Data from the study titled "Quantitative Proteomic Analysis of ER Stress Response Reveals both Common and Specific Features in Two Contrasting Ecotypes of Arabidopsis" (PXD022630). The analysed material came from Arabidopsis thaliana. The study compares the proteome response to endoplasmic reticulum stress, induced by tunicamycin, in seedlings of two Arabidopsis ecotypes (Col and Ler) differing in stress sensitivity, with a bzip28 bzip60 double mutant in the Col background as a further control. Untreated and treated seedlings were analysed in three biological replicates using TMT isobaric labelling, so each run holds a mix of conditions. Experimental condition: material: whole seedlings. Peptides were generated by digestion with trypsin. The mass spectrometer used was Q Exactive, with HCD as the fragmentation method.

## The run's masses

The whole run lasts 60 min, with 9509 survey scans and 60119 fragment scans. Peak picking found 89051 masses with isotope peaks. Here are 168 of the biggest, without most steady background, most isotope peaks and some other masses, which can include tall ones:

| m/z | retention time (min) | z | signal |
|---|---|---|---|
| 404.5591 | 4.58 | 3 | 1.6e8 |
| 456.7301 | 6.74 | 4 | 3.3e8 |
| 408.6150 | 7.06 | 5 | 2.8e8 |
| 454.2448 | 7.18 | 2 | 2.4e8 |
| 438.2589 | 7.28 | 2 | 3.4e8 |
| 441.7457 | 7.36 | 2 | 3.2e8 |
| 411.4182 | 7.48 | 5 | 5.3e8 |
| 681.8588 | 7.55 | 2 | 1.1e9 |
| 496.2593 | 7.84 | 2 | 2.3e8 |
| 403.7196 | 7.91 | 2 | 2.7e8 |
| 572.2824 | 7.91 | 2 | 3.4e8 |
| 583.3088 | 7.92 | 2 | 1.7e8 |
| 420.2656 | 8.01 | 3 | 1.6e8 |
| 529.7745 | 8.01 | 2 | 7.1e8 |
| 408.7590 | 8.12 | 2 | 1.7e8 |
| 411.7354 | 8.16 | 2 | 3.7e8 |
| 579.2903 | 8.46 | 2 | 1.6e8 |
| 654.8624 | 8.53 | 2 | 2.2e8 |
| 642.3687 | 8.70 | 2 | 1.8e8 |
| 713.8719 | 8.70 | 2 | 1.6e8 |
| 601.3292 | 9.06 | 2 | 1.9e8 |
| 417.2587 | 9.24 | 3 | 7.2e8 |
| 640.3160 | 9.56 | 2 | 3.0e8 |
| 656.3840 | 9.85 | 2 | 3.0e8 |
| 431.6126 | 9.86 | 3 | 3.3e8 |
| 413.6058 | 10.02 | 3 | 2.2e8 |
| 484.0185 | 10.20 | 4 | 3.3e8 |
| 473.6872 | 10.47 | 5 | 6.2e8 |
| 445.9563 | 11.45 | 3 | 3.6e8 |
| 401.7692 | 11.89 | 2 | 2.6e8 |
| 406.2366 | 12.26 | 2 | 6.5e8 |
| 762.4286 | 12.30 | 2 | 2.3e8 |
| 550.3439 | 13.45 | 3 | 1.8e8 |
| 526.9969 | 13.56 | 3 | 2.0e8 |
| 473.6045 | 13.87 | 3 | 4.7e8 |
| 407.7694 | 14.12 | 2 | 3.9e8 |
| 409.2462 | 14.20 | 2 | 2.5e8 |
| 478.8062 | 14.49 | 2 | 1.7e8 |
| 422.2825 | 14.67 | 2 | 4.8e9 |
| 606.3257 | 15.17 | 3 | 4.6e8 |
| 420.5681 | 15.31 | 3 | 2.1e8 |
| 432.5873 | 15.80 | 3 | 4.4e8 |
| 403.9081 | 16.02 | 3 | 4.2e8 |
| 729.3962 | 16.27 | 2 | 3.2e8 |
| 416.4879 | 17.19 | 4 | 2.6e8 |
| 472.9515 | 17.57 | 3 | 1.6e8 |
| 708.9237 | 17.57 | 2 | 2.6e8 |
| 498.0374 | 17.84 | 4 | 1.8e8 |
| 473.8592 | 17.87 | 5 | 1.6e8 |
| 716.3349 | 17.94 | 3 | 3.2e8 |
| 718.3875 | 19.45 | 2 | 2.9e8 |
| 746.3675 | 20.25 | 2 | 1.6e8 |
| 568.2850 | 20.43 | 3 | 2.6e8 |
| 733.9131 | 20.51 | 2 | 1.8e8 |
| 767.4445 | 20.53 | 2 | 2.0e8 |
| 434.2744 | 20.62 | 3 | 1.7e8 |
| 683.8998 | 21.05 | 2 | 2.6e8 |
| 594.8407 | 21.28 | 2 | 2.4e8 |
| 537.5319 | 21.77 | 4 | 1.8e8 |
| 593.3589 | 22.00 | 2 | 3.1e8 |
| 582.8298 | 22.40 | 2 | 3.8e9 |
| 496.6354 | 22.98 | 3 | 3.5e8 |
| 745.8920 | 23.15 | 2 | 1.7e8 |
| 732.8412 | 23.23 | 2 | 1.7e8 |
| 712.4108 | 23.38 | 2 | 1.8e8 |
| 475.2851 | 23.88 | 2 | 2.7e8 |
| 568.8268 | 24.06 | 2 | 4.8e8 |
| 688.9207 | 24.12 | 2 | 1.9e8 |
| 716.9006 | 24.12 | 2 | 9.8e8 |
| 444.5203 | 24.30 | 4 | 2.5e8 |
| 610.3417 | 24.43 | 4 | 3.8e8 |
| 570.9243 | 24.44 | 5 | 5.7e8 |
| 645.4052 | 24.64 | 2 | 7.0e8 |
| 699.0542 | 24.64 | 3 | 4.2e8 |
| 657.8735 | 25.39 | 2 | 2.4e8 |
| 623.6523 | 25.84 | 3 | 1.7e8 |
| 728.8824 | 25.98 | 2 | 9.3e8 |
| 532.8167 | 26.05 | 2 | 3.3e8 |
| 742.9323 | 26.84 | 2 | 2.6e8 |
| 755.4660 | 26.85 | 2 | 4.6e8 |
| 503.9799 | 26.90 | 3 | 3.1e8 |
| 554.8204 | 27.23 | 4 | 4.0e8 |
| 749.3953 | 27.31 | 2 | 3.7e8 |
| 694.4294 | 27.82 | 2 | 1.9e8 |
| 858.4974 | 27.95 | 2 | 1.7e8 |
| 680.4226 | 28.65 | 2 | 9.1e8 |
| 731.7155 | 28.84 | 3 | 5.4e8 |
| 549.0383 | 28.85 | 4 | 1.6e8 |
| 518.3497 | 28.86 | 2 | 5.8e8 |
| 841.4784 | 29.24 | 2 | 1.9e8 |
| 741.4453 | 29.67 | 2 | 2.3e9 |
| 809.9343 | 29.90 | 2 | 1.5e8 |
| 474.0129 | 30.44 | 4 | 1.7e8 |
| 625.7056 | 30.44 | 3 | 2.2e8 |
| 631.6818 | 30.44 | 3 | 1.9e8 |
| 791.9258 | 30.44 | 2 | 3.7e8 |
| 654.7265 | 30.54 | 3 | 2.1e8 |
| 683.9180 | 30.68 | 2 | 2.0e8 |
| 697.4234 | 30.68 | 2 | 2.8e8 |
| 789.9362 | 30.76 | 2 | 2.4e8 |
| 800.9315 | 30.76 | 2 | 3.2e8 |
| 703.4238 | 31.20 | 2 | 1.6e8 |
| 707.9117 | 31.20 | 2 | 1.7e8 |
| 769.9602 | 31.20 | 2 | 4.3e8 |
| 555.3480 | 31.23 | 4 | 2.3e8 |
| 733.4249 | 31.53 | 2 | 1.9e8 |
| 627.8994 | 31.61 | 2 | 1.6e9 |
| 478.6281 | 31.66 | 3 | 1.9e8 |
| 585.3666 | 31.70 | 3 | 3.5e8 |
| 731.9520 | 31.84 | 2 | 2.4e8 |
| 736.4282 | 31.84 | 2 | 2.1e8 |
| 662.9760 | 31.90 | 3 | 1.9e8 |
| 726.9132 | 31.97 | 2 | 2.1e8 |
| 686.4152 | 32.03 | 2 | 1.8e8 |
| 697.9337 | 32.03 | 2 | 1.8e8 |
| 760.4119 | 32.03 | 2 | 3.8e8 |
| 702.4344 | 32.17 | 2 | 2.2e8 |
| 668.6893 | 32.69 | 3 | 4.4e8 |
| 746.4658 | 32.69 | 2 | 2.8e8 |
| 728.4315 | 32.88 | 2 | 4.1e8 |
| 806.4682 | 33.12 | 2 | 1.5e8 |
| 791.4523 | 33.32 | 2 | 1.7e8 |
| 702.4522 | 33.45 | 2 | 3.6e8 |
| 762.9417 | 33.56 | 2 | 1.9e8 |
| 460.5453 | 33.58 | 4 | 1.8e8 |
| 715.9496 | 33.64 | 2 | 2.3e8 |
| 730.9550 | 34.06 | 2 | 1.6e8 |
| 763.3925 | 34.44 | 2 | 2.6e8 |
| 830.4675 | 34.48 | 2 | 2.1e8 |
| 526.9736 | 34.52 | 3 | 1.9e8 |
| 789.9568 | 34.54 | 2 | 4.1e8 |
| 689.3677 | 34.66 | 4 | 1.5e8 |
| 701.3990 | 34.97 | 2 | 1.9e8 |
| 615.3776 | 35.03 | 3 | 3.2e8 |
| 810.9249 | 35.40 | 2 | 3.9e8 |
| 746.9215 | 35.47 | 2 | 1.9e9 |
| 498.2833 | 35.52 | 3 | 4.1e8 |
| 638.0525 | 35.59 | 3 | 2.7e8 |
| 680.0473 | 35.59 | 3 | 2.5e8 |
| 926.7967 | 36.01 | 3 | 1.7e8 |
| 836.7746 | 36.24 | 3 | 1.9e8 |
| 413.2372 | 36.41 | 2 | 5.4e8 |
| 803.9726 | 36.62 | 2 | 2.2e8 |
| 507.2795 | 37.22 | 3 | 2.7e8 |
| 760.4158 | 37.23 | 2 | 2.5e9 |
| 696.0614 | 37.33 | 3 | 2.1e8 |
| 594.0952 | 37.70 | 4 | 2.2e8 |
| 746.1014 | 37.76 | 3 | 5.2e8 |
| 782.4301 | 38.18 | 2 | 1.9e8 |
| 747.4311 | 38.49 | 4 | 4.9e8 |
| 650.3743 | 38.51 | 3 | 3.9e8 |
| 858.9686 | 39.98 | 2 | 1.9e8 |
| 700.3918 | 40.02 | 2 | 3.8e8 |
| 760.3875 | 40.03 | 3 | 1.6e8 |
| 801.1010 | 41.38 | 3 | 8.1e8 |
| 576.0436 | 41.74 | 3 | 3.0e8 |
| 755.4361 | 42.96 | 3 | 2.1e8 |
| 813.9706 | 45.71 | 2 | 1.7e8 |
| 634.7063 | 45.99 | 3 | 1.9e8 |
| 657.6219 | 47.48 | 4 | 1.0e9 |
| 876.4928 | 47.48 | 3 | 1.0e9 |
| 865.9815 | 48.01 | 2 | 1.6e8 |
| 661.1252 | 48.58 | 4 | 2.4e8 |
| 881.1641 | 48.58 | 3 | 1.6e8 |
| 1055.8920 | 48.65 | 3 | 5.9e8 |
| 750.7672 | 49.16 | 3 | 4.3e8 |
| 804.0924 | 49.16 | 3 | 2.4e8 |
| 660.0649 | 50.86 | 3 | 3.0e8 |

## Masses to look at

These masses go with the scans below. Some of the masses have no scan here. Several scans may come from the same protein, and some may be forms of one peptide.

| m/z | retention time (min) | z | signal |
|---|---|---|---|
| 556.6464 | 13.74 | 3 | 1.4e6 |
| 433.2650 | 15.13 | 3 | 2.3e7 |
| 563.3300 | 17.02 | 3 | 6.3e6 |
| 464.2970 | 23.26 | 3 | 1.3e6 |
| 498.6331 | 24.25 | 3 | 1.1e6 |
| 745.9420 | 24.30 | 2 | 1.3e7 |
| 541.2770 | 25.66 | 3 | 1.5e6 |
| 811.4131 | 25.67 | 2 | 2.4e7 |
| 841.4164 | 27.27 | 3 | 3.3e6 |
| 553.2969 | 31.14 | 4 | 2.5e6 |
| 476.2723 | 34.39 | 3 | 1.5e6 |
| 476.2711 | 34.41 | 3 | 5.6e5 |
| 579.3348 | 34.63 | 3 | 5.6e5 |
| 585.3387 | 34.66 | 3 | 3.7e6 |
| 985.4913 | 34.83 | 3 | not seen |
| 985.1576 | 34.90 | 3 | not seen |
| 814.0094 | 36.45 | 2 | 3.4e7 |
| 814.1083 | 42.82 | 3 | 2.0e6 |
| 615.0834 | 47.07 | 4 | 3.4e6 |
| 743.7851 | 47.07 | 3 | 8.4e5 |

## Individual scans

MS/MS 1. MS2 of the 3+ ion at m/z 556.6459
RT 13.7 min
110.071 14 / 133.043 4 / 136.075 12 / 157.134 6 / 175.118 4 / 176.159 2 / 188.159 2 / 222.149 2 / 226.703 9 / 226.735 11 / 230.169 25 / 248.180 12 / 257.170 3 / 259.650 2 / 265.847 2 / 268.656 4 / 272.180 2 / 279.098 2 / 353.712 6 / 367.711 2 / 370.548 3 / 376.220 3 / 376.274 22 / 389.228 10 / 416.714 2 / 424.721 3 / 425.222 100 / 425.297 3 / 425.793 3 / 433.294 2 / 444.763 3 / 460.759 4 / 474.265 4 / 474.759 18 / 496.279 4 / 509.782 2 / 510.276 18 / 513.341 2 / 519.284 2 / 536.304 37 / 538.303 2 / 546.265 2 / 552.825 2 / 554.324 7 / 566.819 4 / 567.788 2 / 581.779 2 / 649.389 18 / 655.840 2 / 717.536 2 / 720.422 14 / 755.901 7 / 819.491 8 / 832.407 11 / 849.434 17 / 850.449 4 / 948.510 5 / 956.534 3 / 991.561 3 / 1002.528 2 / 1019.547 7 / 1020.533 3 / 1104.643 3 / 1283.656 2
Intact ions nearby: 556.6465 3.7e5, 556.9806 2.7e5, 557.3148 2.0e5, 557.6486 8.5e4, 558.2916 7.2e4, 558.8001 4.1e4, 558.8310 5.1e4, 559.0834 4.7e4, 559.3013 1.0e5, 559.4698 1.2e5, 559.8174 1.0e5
Suggested sequence: (tmt)-RGQYDVALC(cam)K(tmt) (0.99)
Protein: N-terminal acetyltransferase A complex auxiliary subunit NAA15 (NAA15, Q8VZM1)
Peak annotations:
- immonium C(cam), 133.04
- immonium Y, 136.08
- b2(2+), 222.15
- tag ion, 230.17
- y2(2+), 268.66
- int(YD), 279.10
- b4(2+), 367.71
- y1, 376.27
- b5-17(2+), 416.71
- b5(2+), 425.22
- b6(2+), 474.76
- b7(2+), 510.28
- y2-17, 519.28
- y2, 536.30
- b3-17, 554.32
- b8(2+), 566.82
- y3, 649.39
- y4, 720.42
- y5, 819.49
- b5-17, 832.41
- b5, 849.43
- b5 13C, 850.45
- b6, 948.51
- a7, 991.56
- b7-17, 1002.53
- b7, 1019.55

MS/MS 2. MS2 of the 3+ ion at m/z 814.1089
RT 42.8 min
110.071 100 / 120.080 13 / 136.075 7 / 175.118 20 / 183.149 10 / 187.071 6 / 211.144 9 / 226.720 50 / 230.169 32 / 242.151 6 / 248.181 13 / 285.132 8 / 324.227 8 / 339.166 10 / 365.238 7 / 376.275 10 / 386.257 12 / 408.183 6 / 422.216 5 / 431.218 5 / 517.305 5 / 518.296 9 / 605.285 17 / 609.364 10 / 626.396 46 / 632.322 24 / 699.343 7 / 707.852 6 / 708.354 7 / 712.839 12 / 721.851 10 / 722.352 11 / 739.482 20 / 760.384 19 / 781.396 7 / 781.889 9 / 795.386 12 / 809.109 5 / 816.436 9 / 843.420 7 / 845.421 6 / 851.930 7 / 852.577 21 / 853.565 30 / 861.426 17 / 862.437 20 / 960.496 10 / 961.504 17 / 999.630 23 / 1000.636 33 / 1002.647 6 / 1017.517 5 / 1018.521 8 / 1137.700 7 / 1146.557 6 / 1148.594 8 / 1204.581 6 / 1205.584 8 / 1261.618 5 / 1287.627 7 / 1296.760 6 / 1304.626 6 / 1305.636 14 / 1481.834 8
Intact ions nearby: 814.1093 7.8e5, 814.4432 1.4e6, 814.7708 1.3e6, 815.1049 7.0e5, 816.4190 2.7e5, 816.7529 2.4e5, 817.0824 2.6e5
Suggested sequence: (tmt)-GVMDQTVGEGTHFLIPILQR (0.99)
Protein: Prohibitin-3, mitochondrial (PHB3, O04331)
Peak annotations:
- immonium H, 110.07
- immonium F, 120.08
- y1, 175.12
- int(IP-28), 183.15
- int(GE), 187.07
- int(IP), 211.14
- tag ion, 230.17
- int(LQ), 242.15
- int(HF), 285.13
- int(LIP), 324.23
- b2, 386.26
- y5-17, 609.36
- y5, 626.40
- b4, 632.32
- b12-17(2+), 712.84
- y6, 739.48
- b5, 760.38
- b6-18, 843.42
- b6, 861.43
- b7, 960.50
- y8, 999.63
- b8, 1017.52
- b9, 1146.56
- b11, 1304.63

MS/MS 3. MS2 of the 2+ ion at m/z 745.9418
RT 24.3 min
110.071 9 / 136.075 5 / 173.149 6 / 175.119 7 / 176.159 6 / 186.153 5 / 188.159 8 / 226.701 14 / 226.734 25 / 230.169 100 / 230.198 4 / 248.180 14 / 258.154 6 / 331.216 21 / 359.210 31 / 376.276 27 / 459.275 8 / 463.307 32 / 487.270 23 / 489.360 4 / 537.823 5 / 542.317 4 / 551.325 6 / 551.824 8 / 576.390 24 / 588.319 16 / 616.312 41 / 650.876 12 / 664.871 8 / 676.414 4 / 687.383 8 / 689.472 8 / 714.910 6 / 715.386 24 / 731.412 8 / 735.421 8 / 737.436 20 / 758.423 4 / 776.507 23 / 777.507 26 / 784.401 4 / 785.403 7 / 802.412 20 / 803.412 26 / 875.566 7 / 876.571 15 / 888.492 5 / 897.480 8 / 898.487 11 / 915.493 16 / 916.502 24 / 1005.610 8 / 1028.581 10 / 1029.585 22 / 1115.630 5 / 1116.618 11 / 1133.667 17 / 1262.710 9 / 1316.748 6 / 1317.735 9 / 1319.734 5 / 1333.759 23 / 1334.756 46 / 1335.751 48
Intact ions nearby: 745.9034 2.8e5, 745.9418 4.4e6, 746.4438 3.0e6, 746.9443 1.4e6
Suggested sequence: (tmt)-EQEVSLLSK(tmt) (0.99)
Protein: N-terminal acetyltransferase A complex auxiliary subunit NAA15 (NAA15, Q8VZM1)
Peak annotations:
- tag ion, 230.17
- a1, 331.22
- b1, 359.21
- y1, 376.28
- a2, 459.28
- y2, 463.31
- b2, 487.27
- y3, 576.39
- a3, 588.32
- b3, 616.31
- a4, 687.38
- y4, 689.47
- b4, 715.39
- parent-17(2+), 737.44
- y5, 776.51
- b5-18, 784.40
- b5, 802.41
- y6, 875.57
- b6-18, 897.48
- b6, 915.49
- b7, 1028.58

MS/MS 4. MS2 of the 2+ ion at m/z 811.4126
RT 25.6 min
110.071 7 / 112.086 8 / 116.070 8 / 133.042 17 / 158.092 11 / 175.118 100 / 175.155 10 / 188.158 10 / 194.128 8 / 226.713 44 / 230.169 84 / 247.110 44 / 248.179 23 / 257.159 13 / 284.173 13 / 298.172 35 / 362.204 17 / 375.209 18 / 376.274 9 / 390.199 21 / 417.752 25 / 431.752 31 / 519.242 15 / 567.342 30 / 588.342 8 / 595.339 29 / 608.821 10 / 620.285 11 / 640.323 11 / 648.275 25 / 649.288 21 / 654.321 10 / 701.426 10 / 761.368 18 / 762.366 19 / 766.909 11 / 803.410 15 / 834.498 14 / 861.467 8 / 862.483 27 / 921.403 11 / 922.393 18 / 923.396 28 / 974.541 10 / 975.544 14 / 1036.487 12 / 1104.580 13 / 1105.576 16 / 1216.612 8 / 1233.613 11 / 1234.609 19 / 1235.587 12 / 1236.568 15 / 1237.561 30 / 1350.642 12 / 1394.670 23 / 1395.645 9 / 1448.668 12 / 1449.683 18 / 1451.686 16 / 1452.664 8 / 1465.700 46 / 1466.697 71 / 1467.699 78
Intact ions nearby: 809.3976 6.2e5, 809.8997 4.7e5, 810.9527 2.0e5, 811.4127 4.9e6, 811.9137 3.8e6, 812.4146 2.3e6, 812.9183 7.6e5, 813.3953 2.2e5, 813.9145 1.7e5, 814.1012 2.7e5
Suggested sequence: (tmt)-C(cam)EEIC(cam)LSGGLVR (0.99)
Protein: Large ribosomal subunit protein uL13z (RPL13AA, Q9SFU1) (or a close relative)
Peak annotations:
- immonium R-17, 112.09
- immonium C(cam), 133.04
- y1-17, 158.09
- y1, 175.12
- tag ion, 230.17
- y2-17, 257.16
- a1, 362.20
- b1, 390.20
- b2, 519.24
- y6, 588.34
- a3, 620.29
- b3, 648.28
- b3 13C, 649.29
- y7, 701.43
- b4, 761.37
- y8, 861.47
- b5, 921.40
- y9, 974.54

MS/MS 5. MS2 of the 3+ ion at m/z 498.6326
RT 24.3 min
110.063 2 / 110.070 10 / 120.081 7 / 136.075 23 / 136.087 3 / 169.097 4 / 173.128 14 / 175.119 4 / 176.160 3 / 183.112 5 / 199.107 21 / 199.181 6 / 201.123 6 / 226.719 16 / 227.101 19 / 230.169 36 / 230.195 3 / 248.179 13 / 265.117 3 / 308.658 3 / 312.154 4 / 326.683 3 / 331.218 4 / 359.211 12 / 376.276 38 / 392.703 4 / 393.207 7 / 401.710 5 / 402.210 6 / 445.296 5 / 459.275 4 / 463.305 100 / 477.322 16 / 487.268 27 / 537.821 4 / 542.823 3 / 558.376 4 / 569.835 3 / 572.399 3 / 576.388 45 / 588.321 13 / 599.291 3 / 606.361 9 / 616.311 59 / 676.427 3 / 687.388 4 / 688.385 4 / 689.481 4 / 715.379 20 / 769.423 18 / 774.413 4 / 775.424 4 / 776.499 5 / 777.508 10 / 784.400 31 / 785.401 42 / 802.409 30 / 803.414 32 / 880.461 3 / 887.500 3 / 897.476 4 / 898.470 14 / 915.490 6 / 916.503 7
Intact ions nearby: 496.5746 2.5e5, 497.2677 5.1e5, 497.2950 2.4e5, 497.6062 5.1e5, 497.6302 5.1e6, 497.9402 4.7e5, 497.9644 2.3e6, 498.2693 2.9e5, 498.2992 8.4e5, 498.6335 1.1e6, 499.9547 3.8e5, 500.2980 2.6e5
Suggested sequence: (tmt)-EQEVSLLSK(tmt) selected as M+3 (0.99)
Protein: N-terminal acetyltransferase A complex auxiliary subunit NAA15 (NAA15, Q8VZM1)
Peak annotations:
- int(SL-28), 173.13
- int(SL-18), 183.11
- int(SL), 201.12
- tag ion, 230.17
- a1, 331.22
- b1, 359.21
- y1, 376.28
- y2-18, 445.30
- a2, 459.28
- y2, 463.31
- b2, 487.27
- y3-18, 558.38
- y3, 576.39
- a3, 588.32
- b3, 616.31
- a4, 687.39
- a4 13C, 688.39
- b4, 715.38
- a5, 774.41
- a5 13C, 775.42
- y5, 776.50
- y5 13C, 777.51
- b5-18, 784.40
- b5-18 13C, 785.40
- b5, 802.41
- b5 13C, 803.41
- a6, 887.50
- b6-18, 897.48
- b6-17, 898.47
- b6, 915.49
- b6 13C, 916.50

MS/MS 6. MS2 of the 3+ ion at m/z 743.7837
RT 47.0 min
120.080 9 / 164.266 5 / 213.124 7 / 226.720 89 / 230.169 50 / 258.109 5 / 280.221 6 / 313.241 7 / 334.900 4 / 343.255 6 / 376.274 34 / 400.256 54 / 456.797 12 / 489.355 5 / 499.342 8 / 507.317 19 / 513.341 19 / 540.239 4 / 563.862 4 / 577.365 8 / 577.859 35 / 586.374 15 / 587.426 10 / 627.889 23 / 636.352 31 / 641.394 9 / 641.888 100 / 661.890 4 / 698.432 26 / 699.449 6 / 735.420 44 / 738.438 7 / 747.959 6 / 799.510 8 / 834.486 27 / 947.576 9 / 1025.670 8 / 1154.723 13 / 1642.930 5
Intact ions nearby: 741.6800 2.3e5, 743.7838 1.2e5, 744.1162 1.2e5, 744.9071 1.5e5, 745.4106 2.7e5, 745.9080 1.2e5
Suggested sequence: (tmt)-K(tmt)PDILEQLVVEMK(tmt) (0.99)
Protein: N-terminal acetyltransferase A complex auxiliary subunit NAA15 (NAA15, Q8VZM1)
Peak annotations:
- tag ion, 230.17
- int(EQ), 258.11
- y1, 376.27
- b3(2+), 400.26
- b4(2+), 456.80
- y2, 507.32
- b5(2+), 513.34
- b6(2+), 577.86
- b1, 587.43
- y3, 636.35
- b7(2+), 641.89
- b8(2+), 698.43
- y4, 735.42
- b9(2+), 747.96
- b3, 799.51
- y5, 834.49
- y6, 947.58
- b5, 1025.67
- b6, 1154.72
- y12, 1642.93

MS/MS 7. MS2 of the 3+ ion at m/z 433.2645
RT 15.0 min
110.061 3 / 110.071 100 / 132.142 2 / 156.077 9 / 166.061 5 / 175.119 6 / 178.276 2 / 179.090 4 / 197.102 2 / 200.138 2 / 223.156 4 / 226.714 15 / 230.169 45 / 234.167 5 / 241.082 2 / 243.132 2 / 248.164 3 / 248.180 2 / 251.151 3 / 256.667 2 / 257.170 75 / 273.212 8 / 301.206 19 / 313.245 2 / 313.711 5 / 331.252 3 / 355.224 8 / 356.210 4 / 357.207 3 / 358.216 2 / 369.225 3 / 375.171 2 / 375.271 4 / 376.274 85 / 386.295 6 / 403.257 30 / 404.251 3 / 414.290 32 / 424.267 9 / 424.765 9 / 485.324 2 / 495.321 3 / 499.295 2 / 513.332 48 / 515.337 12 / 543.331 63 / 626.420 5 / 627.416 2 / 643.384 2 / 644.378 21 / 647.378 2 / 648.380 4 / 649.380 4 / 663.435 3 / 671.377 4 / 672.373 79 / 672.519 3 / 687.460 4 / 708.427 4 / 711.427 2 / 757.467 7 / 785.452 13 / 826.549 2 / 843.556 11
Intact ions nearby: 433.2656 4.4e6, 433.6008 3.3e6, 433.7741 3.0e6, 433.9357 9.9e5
Suggested sequence: (tmt)-ALEELHK(tmt) (0.99)
Protein: N-terminal acetyltransferase A complex auxiliary subunit NAA15 (NAA15, Q8VZM1)
Peak annotations:
- immonium H, 110.07
- int(LH-28), 223.16
- tag ion, 230.17
- int(LE), 243.13
- int(LH), 251.15
- y2(2+), 257.17
- a1, 273.21
- b1, 301.21
- y3(2+), 313.71
- y4-18(2+), 369.23
- y1, 376.27
- a2, 386.30
- b2, 414.29
- y2-18, 495.32
- y6(2+), 499.30
- y2, 513.33
- a3, 515.34
- b3, 543.33
- y3, 626.42
- y3 13C, 627.42
- a4, 644.38
- b4, 672.37
- a5, 757.47
- b5, 785.45

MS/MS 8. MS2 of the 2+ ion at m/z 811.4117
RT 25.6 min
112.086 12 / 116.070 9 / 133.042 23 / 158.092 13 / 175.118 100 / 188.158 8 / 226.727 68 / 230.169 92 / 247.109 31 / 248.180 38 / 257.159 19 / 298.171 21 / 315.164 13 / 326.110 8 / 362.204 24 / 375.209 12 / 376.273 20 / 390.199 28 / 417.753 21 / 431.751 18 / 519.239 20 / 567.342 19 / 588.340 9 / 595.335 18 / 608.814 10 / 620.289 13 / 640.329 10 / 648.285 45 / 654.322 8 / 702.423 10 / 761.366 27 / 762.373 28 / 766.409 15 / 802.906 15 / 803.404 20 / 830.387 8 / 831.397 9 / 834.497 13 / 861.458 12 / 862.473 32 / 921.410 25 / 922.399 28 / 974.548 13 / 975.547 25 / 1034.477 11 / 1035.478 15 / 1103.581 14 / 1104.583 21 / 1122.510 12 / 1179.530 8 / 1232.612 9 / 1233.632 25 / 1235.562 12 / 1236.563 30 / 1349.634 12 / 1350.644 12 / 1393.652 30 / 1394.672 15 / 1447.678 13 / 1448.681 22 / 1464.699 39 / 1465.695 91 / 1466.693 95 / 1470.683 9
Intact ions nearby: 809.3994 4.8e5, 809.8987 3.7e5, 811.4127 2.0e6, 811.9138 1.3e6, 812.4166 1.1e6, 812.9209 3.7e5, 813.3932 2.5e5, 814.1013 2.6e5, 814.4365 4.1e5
The same precursor as scan 4 and at about the same time. Shared peaks include scan 4's b2, b3, b4, b5, y1, y6, y8 and y9.
Suggested sequence: (tmt)-C(cam)EEIC(cam)LSGGLVR (0.99)
Protein: Large ribosomal subunit protein uL13z (RPL13AA, Q9SFU1) (or a close relative)
Peak annotations:
- immonium R-17, 112.09
- immonium C(cam), 133.04
- y1-17, 158.09
- y1, 175.12
- tag ion, 230.17
- y2-17, 257.16
- int(LSGG), 315.16
- a1, 362.20
- b1, 390.20
- b2, 519.24
- y6, 588.34
- a3, 620.29
- b3, 648.29
- b4, 761.37
- parent-17(2+), 802.91
- parent-17(2+) 13C, 803.40
- y8, 861.46
- b5, 921.41
- b5 13C, 922.40
- y9, 974.55
- b6, 1034.48
- y10, 1103.58
- y11, 1232.61
- b9, 1235.56
- b11, 1447.68
- b11 13C, 1448.68

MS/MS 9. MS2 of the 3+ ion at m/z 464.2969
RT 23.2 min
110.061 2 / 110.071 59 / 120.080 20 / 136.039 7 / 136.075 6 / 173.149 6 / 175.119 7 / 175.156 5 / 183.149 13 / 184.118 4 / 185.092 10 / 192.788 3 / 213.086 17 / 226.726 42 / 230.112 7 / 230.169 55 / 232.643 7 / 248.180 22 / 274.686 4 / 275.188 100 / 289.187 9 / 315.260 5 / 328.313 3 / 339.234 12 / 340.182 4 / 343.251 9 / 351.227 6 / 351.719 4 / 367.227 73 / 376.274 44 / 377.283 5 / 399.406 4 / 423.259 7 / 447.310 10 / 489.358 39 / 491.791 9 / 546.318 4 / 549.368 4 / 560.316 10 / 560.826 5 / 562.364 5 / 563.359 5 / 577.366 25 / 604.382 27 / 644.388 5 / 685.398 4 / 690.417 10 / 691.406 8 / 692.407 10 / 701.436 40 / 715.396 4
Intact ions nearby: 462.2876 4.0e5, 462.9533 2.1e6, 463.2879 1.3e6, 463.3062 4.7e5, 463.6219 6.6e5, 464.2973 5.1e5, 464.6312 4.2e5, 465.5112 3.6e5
Suggested sequence: (tmt)-HPLLPDIK(tmt) (0.99)
Protein: Vacuolar protein sorting-associated protein 26C (VPS26C, F4HYH6)
Peak annotations:
- immonium H, 110.07
- b1(2+), 184.12
- int(PD-28), 185.09
- int(PD), 213.09
- tag ion, 230.17
- b2(2+), 232.64
- b3(2+), 289.19
- a1, 339.23
- y4(2+), 351.23
- b1, 367.23
- y1, 376.27
- y1 13C, 377.28
- y2, 489.36
- a3, 549.37
- b3, 577.37
- y3, 604.38
- y4, 701.44

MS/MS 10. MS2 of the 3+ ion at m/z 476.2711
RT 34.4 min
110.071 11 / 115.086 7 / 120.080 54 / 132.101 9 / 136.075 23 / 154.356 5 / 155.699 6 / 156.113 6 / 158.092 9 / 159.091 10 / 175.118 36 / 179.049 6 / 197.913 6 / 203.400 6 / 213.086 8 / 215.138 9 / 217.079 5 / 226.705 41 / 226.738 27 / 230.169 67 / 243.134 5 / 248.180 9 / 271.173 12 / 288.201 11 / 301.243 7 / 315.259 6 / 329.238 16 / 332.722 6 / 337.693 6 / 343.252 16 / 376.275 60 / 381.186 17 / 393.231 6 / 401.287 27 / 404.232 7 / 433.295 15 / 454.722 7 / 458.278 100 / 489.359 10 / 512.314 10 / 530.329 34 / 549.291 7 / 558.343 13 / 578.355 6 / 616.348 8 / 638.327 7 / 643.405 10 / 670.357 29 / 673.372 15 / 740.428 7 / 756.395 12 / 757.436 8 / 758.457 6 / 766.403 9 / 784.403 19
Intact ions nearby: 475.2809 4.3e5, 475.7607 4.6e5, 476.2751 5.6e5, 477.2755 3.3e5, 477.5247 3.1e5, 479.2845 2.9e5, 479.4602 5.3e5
Suggested sequence: (tmt)-IDPDNLEILR (0.99)
Protein: N-terminal acetyltransferase A complex auxiliary subunit NAA15 (NAA15, Q8VZM1)
Peak annotations:
- y1-17, 158.09
- y1, 175.12
- tag ion, 230.17
- y2-17, 271.17
- y2, 288.20
- a1, 315.26
- b1, 343.25
- y3, 401.29
- b2, 458.28
- y4-18, 512.31
- y4, 530.33
- y5, 643.41
- b4, 670.36
- y6-17, 740.43
- a5, 756.40
- b5-18, 766.40
- b5, 784.40

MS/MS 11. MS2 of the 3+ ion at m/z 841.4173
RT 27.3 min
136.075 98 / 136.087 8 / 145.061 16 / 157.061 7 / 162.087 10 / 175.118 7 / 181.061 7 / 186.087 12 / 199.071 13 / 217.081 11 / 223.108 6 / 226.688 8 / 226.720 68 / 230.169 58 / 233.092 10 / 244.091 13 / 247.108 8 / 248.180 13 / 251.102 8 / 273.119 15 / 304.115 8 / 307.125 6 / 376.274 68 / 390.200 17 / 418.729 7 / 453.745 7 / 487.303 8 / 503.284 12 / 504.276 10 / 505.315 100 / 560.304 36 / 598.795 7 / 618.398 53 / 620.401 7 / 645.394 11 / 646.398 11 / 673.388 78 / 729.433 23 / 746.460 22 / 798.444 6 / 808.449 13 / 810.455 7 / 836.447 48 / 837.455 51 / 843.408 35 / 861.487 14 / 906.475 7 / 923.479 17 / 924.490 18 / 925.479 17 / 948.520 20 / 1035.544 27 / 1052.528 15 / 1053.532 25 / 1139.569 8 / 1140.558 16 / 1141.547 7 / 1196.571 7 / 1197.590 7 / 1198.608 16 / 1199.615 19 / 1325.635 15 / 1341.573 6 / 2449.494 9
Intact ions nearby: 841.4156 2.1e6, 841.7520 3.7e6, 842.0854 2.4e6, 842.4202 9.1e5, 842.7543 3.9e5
Suggested sequence: (tmt)-C(cam)LGLYSESGQYSSDQIEK(tmt) (0.99)
Protein: N-terminal acetyltransferase A complex auxiliary subunit NAA15 (NAA15, Q8VZM1)
Peak annotations:
- immonium Y, 136.08
- int(SG), 145.06
- int(GQ), 186.09
- int(SE-18), 199.07
- int(SE), 217.08
- int(YS-28), 223.11
- tag ion, 230.17
- int(YS-18), 233.09
- int(DQ), 244.09
- int(YS), 251.10
- int(SGQ), 273.12
- int(SES), 304.12
- y1, 376.27
- b1, 390.20
- y2-18, 487.30
- b2, 503.28
- y2, 505.32
- b3, 560.30
- y3, 618.40
- a4, 645.39
- b4, 673.39
- y4-17, 729.43
- y4, 746.46
- a5, 808.45
- b5, 836.45
- b5 13C, 837.46
- y5, 861.49
- b6, 923.48
- b6 13C, 924.49
- b6 13C2, 925.48
- y6, 948.52
- y7, 1035.54
- b7, 1052.53
- b8, 1139.57
- b9, 1196.57
- b9 13C, 1197.59
- y8, 1198.61
- y8 13C, 1199.62

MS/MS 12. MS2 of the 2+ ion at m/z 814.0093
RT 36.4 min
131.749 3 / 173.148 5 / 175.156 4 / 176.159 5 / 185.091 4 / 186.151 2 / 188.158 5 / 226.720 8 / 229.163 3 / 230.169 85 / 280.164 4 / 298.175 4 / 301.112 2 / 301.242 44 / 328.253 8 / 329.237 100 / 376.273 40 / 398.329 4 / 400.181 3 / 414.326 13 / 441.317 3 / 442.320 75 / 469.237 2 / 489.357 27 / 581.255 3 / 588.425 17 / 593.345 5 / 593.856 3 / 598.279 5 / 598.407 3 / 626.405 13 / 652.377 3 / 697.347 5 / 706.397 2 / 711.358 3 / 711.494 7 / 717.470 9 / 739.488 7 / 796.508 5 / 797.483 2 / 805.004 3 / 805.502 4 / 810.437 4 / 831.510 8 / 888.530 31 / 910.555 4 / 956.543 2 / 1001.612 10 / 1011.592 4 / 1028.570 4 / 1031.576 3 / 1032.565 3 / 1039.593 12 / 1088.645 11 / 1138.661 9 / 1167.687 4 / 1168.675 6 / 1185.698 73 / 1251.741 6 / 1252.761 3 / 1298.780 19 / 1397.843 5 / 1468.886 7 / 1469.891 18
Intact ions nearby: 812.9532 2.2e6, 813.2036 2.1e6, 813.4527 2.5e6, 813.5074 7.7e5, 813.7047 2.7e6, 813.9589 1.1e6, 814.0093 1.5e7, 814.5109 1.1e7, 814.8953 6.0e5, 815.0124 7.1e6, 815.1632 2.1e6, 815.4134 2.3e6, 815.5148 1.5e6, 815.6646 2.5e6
Suggested sequence: (tmt)-VLPSIGNEVLK(tmt) (0.99)
Protein: Prohibitin-3, mitochondrial (PHB3, O04331) (or a close relative)
Peak annotations:
- int(PS), 185.09
- tag ion, 230.17
- int(LPS-18), 280.16
- int(LPS), 298.18
- int(GNE), 301.11
- a1, 301.24
- b1, 329.24
- y1, 376.27
- int(GNEV), 400.18
- a2, 414.33
- b2, 442.32
- int(PSIGN), 469.24
- y2, 489.36
- y3, 588.43
- int(PSIGNE), 598.28
- a4, 598.41
- b4, 626.41
- a5, 711.49
- y4, 717.47
- b5, 739.49
- b6, 796.51
- parent-18(2+), 805.00
- parent-17(2+), 805.50
- y5, 831.51
- y6, 888.53
- b7, 910.56
- y7, 1001.61
- a8, 1011.59
- b8, 1039.59
- y8, 1088.65
- b9, 1138.66
- y9-18, 1167.69
- y9-17, 1168.68
- y9, 1185.70
- b10, 1251.74
- b10 13C, 1252.76
- y10, 1298.78

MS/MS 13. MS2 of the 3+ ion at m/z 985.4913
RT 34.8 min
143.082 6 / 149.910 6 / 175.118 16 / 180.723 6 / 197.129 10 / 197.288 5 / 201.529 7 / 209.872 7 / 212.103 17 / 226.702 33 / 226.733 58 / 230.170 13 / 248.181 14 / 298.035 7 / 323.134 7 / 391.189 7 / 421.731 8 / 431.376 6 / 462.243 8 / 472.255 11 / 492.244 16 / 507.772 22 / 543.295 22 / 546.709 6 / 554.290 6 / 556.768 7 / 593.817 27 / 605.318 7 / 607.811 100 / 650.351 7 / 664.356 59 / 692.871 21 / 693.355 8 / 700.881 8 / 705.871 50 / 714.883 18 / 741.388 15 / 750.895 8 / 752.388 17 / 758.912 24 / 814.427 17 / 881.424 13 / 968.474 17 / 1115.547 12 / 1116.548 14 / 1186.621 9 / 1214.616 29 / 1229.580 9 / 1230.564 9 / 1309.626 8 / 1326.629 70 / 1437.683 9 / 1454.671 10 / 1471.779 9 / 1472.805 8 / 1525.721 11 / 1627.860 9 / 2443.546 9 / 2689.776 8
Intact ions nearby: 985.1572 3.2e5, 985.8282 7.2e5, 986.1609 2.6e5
Suggested sequence: (tmt)-RTPEETAAELTAQPNFSEFITSER selected as M+1 (0.99)
Protein: Probable anion transporter 4, chloroplastic (ANTR4, Q66GI9)
Peak annotations:
- int(AA), 143.08
- y1, 175.12
- int(PN), 212.10
- tag ion, 230.17
- y3, 391.19
- b5(2+), 421.73
- b6(2+), 472.26
- y4, 492.24
- b7(2+), 507.77
- b8(2+), 543.30
- y5, 605.32
- b9(2+), 607.81
- b10(2+), 664.36
- b11-18(2+), 705.87
- b11(2+), 714.88
- b12-18(2+), 741.39
- y6, 752.39
- b13(2+), 814.43
- y7, 881.42
- y8, 968.47
- y9, 1115.55
- y9 13C, 1116.55
- a9, 1186.62
- b9, 1214.62
- y10, 1229.58
- y10 13C, 1230.56
- y11-17, 1309.63
- y11, 1326.63
- y12-17, 1437.68
- y12, 1454.67
- y13, 1525.72
- b13, 1627.86

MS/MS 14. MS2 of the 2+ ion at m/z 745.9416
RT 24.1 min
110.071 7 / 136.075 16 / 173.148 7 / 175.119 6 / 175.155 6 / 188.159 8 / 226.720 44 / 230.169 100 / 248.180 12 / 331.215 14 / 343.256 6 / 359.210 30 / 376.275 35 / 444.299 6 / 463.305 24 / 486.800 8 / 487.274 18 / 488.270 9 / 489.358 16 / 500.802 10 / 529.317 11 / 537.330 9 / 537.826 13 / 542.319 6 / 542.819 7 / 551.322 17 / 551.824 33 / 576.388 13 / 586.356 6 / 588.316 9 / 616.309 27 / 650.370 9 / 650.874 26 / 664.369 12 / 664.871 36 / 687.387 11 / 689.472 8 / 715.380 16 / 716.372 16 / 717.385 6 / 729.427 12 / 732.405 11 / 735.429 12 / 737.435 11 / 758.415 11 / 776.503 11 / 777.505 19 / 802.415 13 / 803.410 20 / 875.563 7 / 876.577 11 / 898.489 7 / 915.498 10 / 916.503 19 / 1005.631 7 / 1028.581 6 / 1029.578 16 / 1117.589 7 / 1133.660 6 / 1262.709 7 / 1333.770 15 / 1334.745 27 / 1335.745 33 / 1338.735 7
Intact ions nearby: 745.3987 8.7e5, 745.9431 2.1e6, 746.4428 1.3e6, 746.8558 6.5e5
Same precursor as scan 3 and at about the same time. Shared peaks include scan 3's b6, b7, y1, y2, y3, y4, y5 and y6.
Suggested sequence: (tmt)-EQEVSLLSK(tmt) (0.99)
Protein: N-terminal acetyltransferase A complex auxiliary subunit NAA15 (NAA15, Q8VZM1)
Peak annotations:
- tag ion, 230.17
- a1, 331.22
- b1, 359.21
- y1, 376.28
- y2, 463.31
- b2, 487.27
- b2 13C, 488.27
- y3, 576.39
- a3, 588.32
- b3, 616.31
- a4, 687.39
- y4, 689.47
- b4, 715.38
- parent-17(2+), 737.44
- y5, 776.50
- b5, 802.42
- y6, 875.56
- b6, 915.50
- b7, 1028.58

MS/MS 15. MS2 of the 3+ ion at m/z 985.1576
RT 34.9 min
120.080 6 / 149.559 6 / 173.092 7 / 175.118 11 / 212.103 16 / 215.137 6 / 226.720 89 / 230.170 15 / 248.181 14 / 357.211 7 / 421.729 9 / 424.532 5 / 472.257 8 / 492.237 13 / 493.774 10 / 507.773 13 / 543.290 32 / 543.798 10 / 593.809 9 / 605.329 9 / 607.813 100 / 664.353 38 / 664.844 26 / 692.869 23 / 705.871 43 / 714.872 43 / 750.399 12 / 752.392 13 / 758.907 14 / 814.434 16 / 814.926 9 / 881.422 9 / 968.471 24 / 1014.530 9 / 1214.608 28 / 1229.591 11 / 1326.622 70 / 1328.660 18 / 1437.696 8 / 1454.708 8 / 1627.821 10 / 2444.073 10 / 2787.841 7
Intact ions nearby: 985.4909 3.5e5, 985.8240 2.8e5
Suggested sequence: (tmt)-RTPEETAAELTAQPNFSEFITSER (0.99)
Protein: Probable anion transporter 4, chloroplastic (ANTR4, Q66GI9)
Peak annotations:
- immonium F, 120.08
- int(TA), 173.09
- y1, 175.12
- int(PN), 212.10
- int(LT), 215.14
- tag ion, 230.17
- b4(2+), 357.21
- b5(2+), 421.73
- b6(2+), 472.26
- y4, 492.24
- b7(2+), 507.77
- b8(2+), 543.29
- b8(2+) 13C, 543.80
- y5, 605.33
- b9(2+), 607.81
- b10(2+), 664.35
- b10(2+) 13C, 664.84
- b11-18(2+), 705.87
- b11(2+), 714.87
- b12(2+), 750.40
- y6, 752.39
- b13(2+), 814.43
- b13(2+) 13C, 814.93
- y7, 881.42
- y8, 968.47
- b7, 1014.53
- b9, 1214.61
- y10, 1229.59
- y11, 1326.62
- y12-17, 1437.70
- y12, 1454.71
- b13, 1627.82

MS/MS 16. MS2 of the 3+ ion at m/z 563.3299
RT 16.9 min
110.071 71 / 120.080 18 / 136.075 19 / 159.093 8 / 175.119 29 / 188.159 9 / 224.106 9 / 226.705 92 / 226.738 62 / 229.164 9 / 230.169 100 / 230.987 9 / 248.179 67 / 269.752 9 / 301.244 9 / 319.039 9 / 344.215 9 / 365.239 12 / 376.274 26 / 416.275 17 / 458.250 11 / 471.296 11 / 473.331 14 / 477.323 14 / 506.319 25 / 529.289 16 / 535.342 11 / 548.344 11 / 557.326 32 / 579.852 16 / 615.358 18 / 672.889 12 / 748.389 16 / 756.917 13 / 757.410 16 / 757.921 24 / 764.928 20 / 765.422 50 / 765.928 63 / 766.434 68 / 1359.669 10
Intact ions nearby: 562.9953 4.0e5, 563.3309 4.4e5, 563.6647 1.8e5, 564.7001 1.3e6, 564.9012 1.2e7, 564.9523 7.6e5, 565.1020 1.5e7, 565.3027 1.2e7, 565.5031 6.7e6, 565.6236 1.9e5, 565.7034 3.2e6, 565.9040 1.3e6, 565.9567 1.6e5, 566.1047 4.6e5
Suggested sequence: none found

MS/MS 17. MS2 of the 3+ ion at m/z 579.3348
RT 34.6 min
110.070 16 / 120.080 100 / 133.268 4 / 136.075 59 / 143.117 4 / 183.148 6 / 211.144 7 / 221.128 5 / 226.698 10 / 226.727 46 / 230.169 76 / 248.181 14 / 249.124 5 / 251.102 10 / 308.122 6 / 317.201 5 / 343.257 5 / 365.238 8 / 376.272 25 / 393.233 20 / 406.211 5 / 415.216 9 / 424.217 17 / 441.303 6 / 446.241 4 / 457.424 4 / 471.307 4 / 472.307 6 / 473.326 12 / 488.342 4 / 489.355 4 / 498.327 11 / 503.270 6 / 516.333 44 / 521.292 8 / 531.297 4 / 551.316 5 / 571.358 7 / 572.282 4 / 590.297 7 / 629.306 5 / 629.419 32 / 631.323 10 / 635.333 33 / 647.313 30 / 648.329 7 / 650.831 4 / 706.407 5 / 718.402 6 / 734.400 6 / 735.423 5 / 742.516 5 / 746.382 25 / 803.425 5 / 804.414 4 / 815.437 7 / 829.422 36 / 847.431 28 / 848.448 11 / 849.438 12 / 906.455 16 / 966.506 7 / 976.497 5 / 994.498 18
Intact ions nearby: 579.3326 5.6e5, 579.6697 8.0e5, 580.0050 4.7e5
Suggested sequence: (tmt)-SEGSGVTFLLGT(-h2o)K(tmt) (0.90)
Protein: hypothetical protein (AXX17_At5g47010, A0A178UKU8)
Peak annotations:
- immonium F, 120.08
- int(TF-28), 221.13
- tag ion, 230.17
- int(TF), 249.12
- b1, 317.20
- y1, 376.27
- y2-18, 441.30
- b2, 446.24
- y3-18, 498.33
- b3, 503.27
- y3, 516.33
- b4-18, 572.28
- b4, 590.30
- b5-18, 629.31
- y4, 629.42
- b5, 647.31
- b6, 746.38
- b7-18, 829.42
- b7, 847.43
- b7 13C, 848.45
- a8, 966.51
- b8-18, 976.50
- b8, 994.50

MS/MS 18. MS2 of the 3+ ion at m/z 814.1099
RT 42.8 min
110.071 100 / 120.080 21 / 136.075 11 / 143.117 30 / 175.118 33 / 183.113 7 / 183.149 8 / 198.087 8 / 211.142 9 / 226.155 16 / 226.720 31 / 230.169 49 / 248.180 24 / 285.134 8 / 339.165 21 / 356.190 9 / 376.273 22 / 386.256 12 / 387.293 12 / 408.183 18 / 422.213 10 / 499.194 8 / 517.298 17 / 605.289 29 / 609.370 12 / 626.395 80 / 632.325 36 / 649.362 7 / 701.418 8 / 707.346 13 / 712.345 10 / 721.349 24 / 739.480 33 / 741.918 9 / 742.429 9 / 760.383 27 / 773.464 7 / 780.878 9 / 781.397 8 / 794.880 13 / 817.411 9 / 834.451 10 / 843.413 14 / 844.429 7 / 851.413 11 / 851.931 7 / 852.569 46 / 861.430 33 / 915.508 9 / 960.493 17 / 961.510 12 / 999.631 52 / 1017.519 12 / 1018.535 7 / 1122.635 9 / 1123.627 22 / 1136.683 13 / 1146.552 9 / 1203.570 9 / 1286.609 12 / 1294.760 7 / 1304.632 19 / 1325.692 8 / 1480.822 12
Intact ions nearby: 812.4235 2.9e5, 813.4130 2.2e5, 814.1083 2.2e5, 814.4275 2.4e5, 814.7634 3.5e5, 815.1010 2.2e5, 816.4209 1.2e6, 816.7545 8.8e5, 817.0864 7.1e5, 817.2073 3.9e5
Same precursor as scan 2 and at about the same time. The peaks in common include that scan's b7, b8, b9, b11, y1, y5, y6 and y8.
Suggested sequence: (tmt)-GVMDQTVGEGTHFLIPILQR (0.99)
Protein: Prohibitin-3, mitochondrial (PHB3, O04331)
Peak annotations:
- immonium H, 110.07
- immonium F, 120.08
- y1, 175.12
- int(IP-28), 183.15
- int(IP), 211.14
- tag ion, 230.17
- int(HF), 285.13
- b2, 386.26
- b3, 517.30
- y5-17, 609.37
- y5, 626.40
- b4, 632.33
- b12-18(2+), 712.35
- b12(2+), 721.35
- y6, 739.48
- b5, 760.38
- b13(2+), 794.88
- b6-18, 843.41
- b6-18 13C, 844.43
- b14(2+), 851.41
- y7, 852.57
- b6, 861.43
- b7, 960.49
- b7 13C, 961.51
- y8, 999.63
- b8, 1017.52
- b8 13C, 1018.54
- y9, 1136.68
- b9, 1146.55
- b10, 1203.57
- b11-18, 1286.61
- y11, 1294.76
- b11, 1304.63
- y13, 1480.82

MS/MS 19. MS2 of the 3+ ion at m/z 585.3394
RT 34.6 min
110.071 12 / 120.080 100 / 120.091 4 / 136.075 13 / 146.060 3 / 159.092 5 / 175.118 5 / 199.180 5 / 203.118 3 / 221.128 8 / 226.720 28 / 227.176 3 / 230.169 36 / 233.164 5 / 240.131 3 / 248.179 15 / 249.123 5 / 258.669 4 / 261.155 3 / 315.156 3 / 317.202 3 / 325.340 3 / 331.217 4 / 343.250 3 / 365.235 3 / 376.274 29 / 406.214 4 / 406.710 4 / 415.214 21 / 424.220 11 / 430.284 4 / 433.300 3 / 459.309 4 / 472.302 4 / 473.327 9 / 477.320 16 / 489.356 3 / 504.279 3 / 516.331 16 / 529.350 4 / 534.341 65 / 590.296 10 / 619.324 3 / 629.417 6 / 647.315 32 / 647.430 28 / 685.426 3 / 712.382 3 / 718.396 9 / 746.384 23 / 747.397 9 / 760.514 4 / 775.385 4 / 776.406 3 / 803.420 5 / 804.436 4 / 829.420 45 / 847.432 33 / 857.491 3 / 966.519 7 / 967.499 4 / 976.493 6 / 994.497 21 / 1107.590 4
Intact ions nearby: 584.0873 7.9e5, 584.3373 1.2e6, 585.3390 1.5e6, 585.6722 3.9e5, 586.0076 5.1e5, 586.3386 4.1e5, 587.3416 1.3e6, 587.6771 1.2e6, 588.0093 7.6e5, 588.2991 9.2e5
Against scan 17, the neutral mass is about 18.01 Da heavier. The peaks in common include that scan's b1, b4, b5, b6, b7, b8 and y1. Shifted by that mass: that scan's y3 to 534.34, y4 to 647.43.
Suggested sequence: (tmt)-SEGSGVTFLLGTK(tmt) (0.99)
Protein: hypothetical protein (AXX17_At5g47010, A0A178UKU8)
Peak annotations:
- immonium F, 120.08
- int(LL-28), 199.18
- int(TF-28), 221.13
- int(LL), 227.18
- tag ion, 230.17
- int(FL-28), 233.16
- int(TF), 249.12
- y3-18(2+), 258.67
- int(FL), 261.16
- b1, 317.20
- y1, 376.27
- y2-18, 459.31
- y2, 477.32
- y3-18, 516.33
- y3, 534.34
- b4, 590.30
- a5, 619.32
- y4-18, 629.42
- b5, 647.32
- y4, 647.43
- a6, 718.40
- b6, 746.38
- b6 13C, 747.40
- y5, 760.51
- b7-18, 829.42
- b7, 847.43
- b8-18, 976.49
- b8, 994.50
- b9, 1107.59

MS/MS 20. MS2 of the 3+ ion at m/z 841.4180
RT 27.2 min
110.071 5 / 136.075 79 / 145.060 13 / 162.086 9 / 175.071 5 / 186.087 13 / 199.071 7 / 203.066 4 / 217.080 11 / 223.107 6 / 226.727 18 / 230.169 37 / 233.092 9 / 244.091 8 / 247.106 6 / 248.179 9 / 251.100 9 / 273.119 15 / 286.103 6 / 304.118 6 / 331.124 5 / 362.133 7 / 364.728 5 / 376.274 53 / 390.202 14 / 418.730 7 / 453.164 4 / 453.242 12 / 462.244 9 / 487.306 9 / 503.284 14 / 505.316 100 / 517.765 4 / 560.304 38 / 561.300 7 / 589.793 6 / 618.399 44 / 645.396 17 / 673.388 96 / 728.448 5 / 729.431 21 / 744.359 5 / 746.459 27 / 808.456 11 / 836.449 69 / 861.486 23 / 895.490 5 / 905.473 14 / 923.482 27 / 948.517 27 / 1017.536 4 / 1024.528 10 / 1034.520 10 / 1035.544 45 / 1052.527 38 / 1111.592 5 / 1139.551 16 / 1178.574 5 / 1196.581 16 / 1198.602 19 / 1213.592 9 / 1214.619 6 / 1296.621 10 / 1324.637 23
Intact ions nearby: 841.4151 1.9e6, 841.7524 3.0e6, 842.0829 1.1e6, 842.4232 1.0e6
Same precursor as scan 11 and at about the same time. The peaks in common include that scan's y1, y2, y3, y4, y5, y6, y7 and y8.
Suggested sequence: (tmt)-C(cam)LGLYSESGQYSSDQIEK(tmt) (0.99)
Protein: N-terminal acetyltransferase A complex auxiliary subunit NAA15 (NAA15, Q8VZM1)
Peak annotations:
- immonium Y, 136.08
- int(SG), 145.06
- int(SS), 175.07
- int(GQ), 186.09
- int(SE-18), 199.07
- int(SD), 203.07
- int(SE), 217.08
- int(YS-28), 223.11
- tag ion, 230.17
- int(YS-18), 233.09
- int(DQ), 244.09
- int(YS), 251.10
- int(SGQ), 273.12
- int(SES-18), 286.10
- int(SES), 304.12
- int(SDQ), 331.12
- y4-18(2+), 364.73
- y1, 376.27
- b1, 390.20
- int(YSSD), 453.16
- y2-18, 487.31
- b2, 503.28
- y2, 505.32
- b3, 560.30
- b3 13C, 561.30
- y3, 618.40
- a4, 645.40
- b4, 673.39
- y4-18, 728.45
- y4-17, 729.43
- y4, 746.46
- a5, 808.46
- b5, 836.45
- y5, 861.49
- a6, 895.49
- b6-18, 905.47
- b6, 923.48
- y6, 948.52
- y7-18, 1017.54
- a7, 1024.53
- b7-18, 1034.52
- y7, 1035.54
- b7, 1052.53
- b8, 1139.55
- b9-18, 1178.57
- b9, 1196.58
- y8, 1198.60
- b10, 1324.64

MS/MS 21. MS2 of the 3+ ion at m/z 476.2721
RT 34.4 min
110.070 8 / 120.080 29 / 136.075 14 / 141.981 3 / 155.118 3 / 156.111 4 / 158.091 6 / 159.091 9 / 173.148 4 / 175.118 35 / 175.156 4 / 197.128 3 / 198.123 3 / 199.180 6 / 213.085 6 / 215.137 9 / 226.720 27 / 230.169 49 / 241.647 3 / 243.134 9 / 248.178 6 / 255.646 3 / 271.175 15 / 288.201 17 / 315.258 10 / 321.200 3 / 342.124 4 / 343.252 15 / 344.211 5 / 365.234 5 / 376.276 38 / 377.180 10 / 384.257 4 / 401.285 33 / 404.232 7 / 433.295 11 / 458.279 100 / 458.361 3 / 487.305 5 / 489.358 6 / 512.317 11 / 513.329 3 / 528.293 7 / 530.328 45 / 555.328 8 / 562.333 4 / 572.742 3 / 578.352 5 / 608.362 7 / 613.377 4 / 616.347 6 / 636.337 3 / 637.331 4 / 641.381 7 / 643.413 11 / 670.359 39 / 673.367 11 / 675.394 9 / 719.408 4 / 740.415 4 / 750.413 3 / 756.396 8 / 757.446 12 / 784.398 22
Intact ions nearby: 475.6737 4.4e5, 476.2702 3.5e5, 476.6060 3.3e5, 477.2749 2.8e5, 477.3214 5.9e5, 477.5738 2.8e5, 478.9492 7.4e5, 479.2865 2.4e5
The same precursor as scan 10 and at about the same time. Recurring here: scan 10's b2, b4, b5, y1, y2, y3, y4 and y5.
Suggested sequence: (tmt)-IDPDNLEILR (0.99)
Protein: N-terminal acetyltransferase A complex auxiliary subunit NAA15 (NAA15, Q8VZM1)
Peak annotations:
- y1-17, 158.09
- y1, 175.12
- int(DP), 213.09
- int(LE-28), 215.14
- tag ion, 230.17
- int(LE), 243.13
- y2-17, 271.18
- y2, 288.20
- a1, 315.26
- b1, 343.25
- y3-17, 384.26
- y3, 401.29
- b2, 458.28
- y4-18, 512.32
- y4-18 13C, 513.33
- y4, 530.33
- b3, 555.33
- y5, 643.41
- b4, 670.36
- y6-17, 740.42
- a5, 756.40
- y6, 757.45
- b5, 784.40

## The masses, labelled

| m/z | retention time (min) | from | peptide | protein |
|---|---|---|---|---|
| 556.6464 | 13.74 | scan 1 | (tmt)-RGQYDVALC(cam)K(tmt) | NAA15 |
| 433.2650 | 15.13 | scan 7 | (tmt)-ALEELHK(tmt) | NAA15 |
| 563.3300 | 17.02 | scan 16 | unknown | - |
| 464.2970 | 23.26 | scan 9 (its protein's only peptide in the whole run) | (tmt)-HPLLPDIK(tmt) | VPS26C (rests on one peptide) |
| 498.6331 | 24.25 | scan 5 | (tmt)-EQEVSLLSK(tmt) selected as M+3 | NAA15 |
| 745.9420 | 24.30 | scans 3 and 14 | (tmt)-EQEVSLLSK(tmt) | NAA15 |
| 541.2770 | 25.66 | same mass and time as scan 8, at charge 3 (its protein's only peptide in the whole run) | (tmt)-C(cam)EEIC(cam)LSGGLVR | RPL13AA (or a close relative) (rests on one peptide) |
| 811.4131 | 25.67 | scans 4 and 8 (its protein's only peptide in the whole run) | (tmt)-C(cam)EEIC(cam)LSGGLVR | RPL13AA (or a close relative) (rests on one peptide) |
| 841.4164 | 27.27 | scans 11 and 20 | (tmt)-C(cam)LGLYSESGQYSSDQIEK(tmt) | NAA15 |
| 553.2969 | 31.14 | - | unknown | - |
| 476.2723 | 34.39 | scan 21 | (tmt)-IDPDNLEILR | NAA15 |
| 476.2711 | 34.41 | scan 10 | (tmt)-IDPDNLEILR | NAA15 |
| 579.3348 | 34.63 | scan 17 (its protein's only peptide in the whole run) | (tmt)-SEGSGVTFLLGT(-h2o)K(tmt) | hypothetical protein (A0A178UKU8) (rests on one peptide) |
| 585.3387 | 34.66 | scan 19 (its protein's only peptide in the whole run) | (tmt)-SEGSGVTFLLGTK(tmt) | hypothetical protein (A0A178UKU8) (rests on one peptide) |
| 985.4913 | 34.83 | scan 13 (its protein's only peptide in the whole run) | (tmt)-RTPEETAAELTAQPNFSEFITSER selected as M+1 | ANTR4 (rests on one peptide) |
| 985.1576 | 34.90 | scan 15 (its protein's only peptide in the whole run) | (tmt)-RTPEETAAELTAQPNFSEFITSER | ANTR4 (rests on one peptide) |
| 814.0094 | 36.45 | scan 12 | (tmt)-VLPSIGNEVLK(tmt) | PHB3 (or a close relative) |
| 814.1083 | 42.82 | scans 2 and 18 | (tmt)-GVMDQTVGEGTHFLIPILQR | PHB3 |
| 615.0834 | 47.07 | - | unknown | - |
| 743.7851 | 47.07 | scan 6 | (tmt)-K(tmt)PDILEQLVVEMK(tmt) | NAA15 |

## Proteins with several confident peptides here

- Scans 1, 3, 5, 6, 7, 10, 11, 14, 20 and 21: 6 peptides of N-terminal acetyltransferase A complex auxiliary subunit NAA15 (NAA15, Q8VZM1). These scans cover residues 106-115, 208-214, 227-235, 266-283, 346-358 and 393-402 of its 897 residues.
- Scans 2, 12 and 18: 2 peptides of Prohibitin-3, mitochondrial (PHB3, O04331). These scans cover residues 49-68 and 123-133 of its 277 residues. 1 of the peptides could also come from a close relative.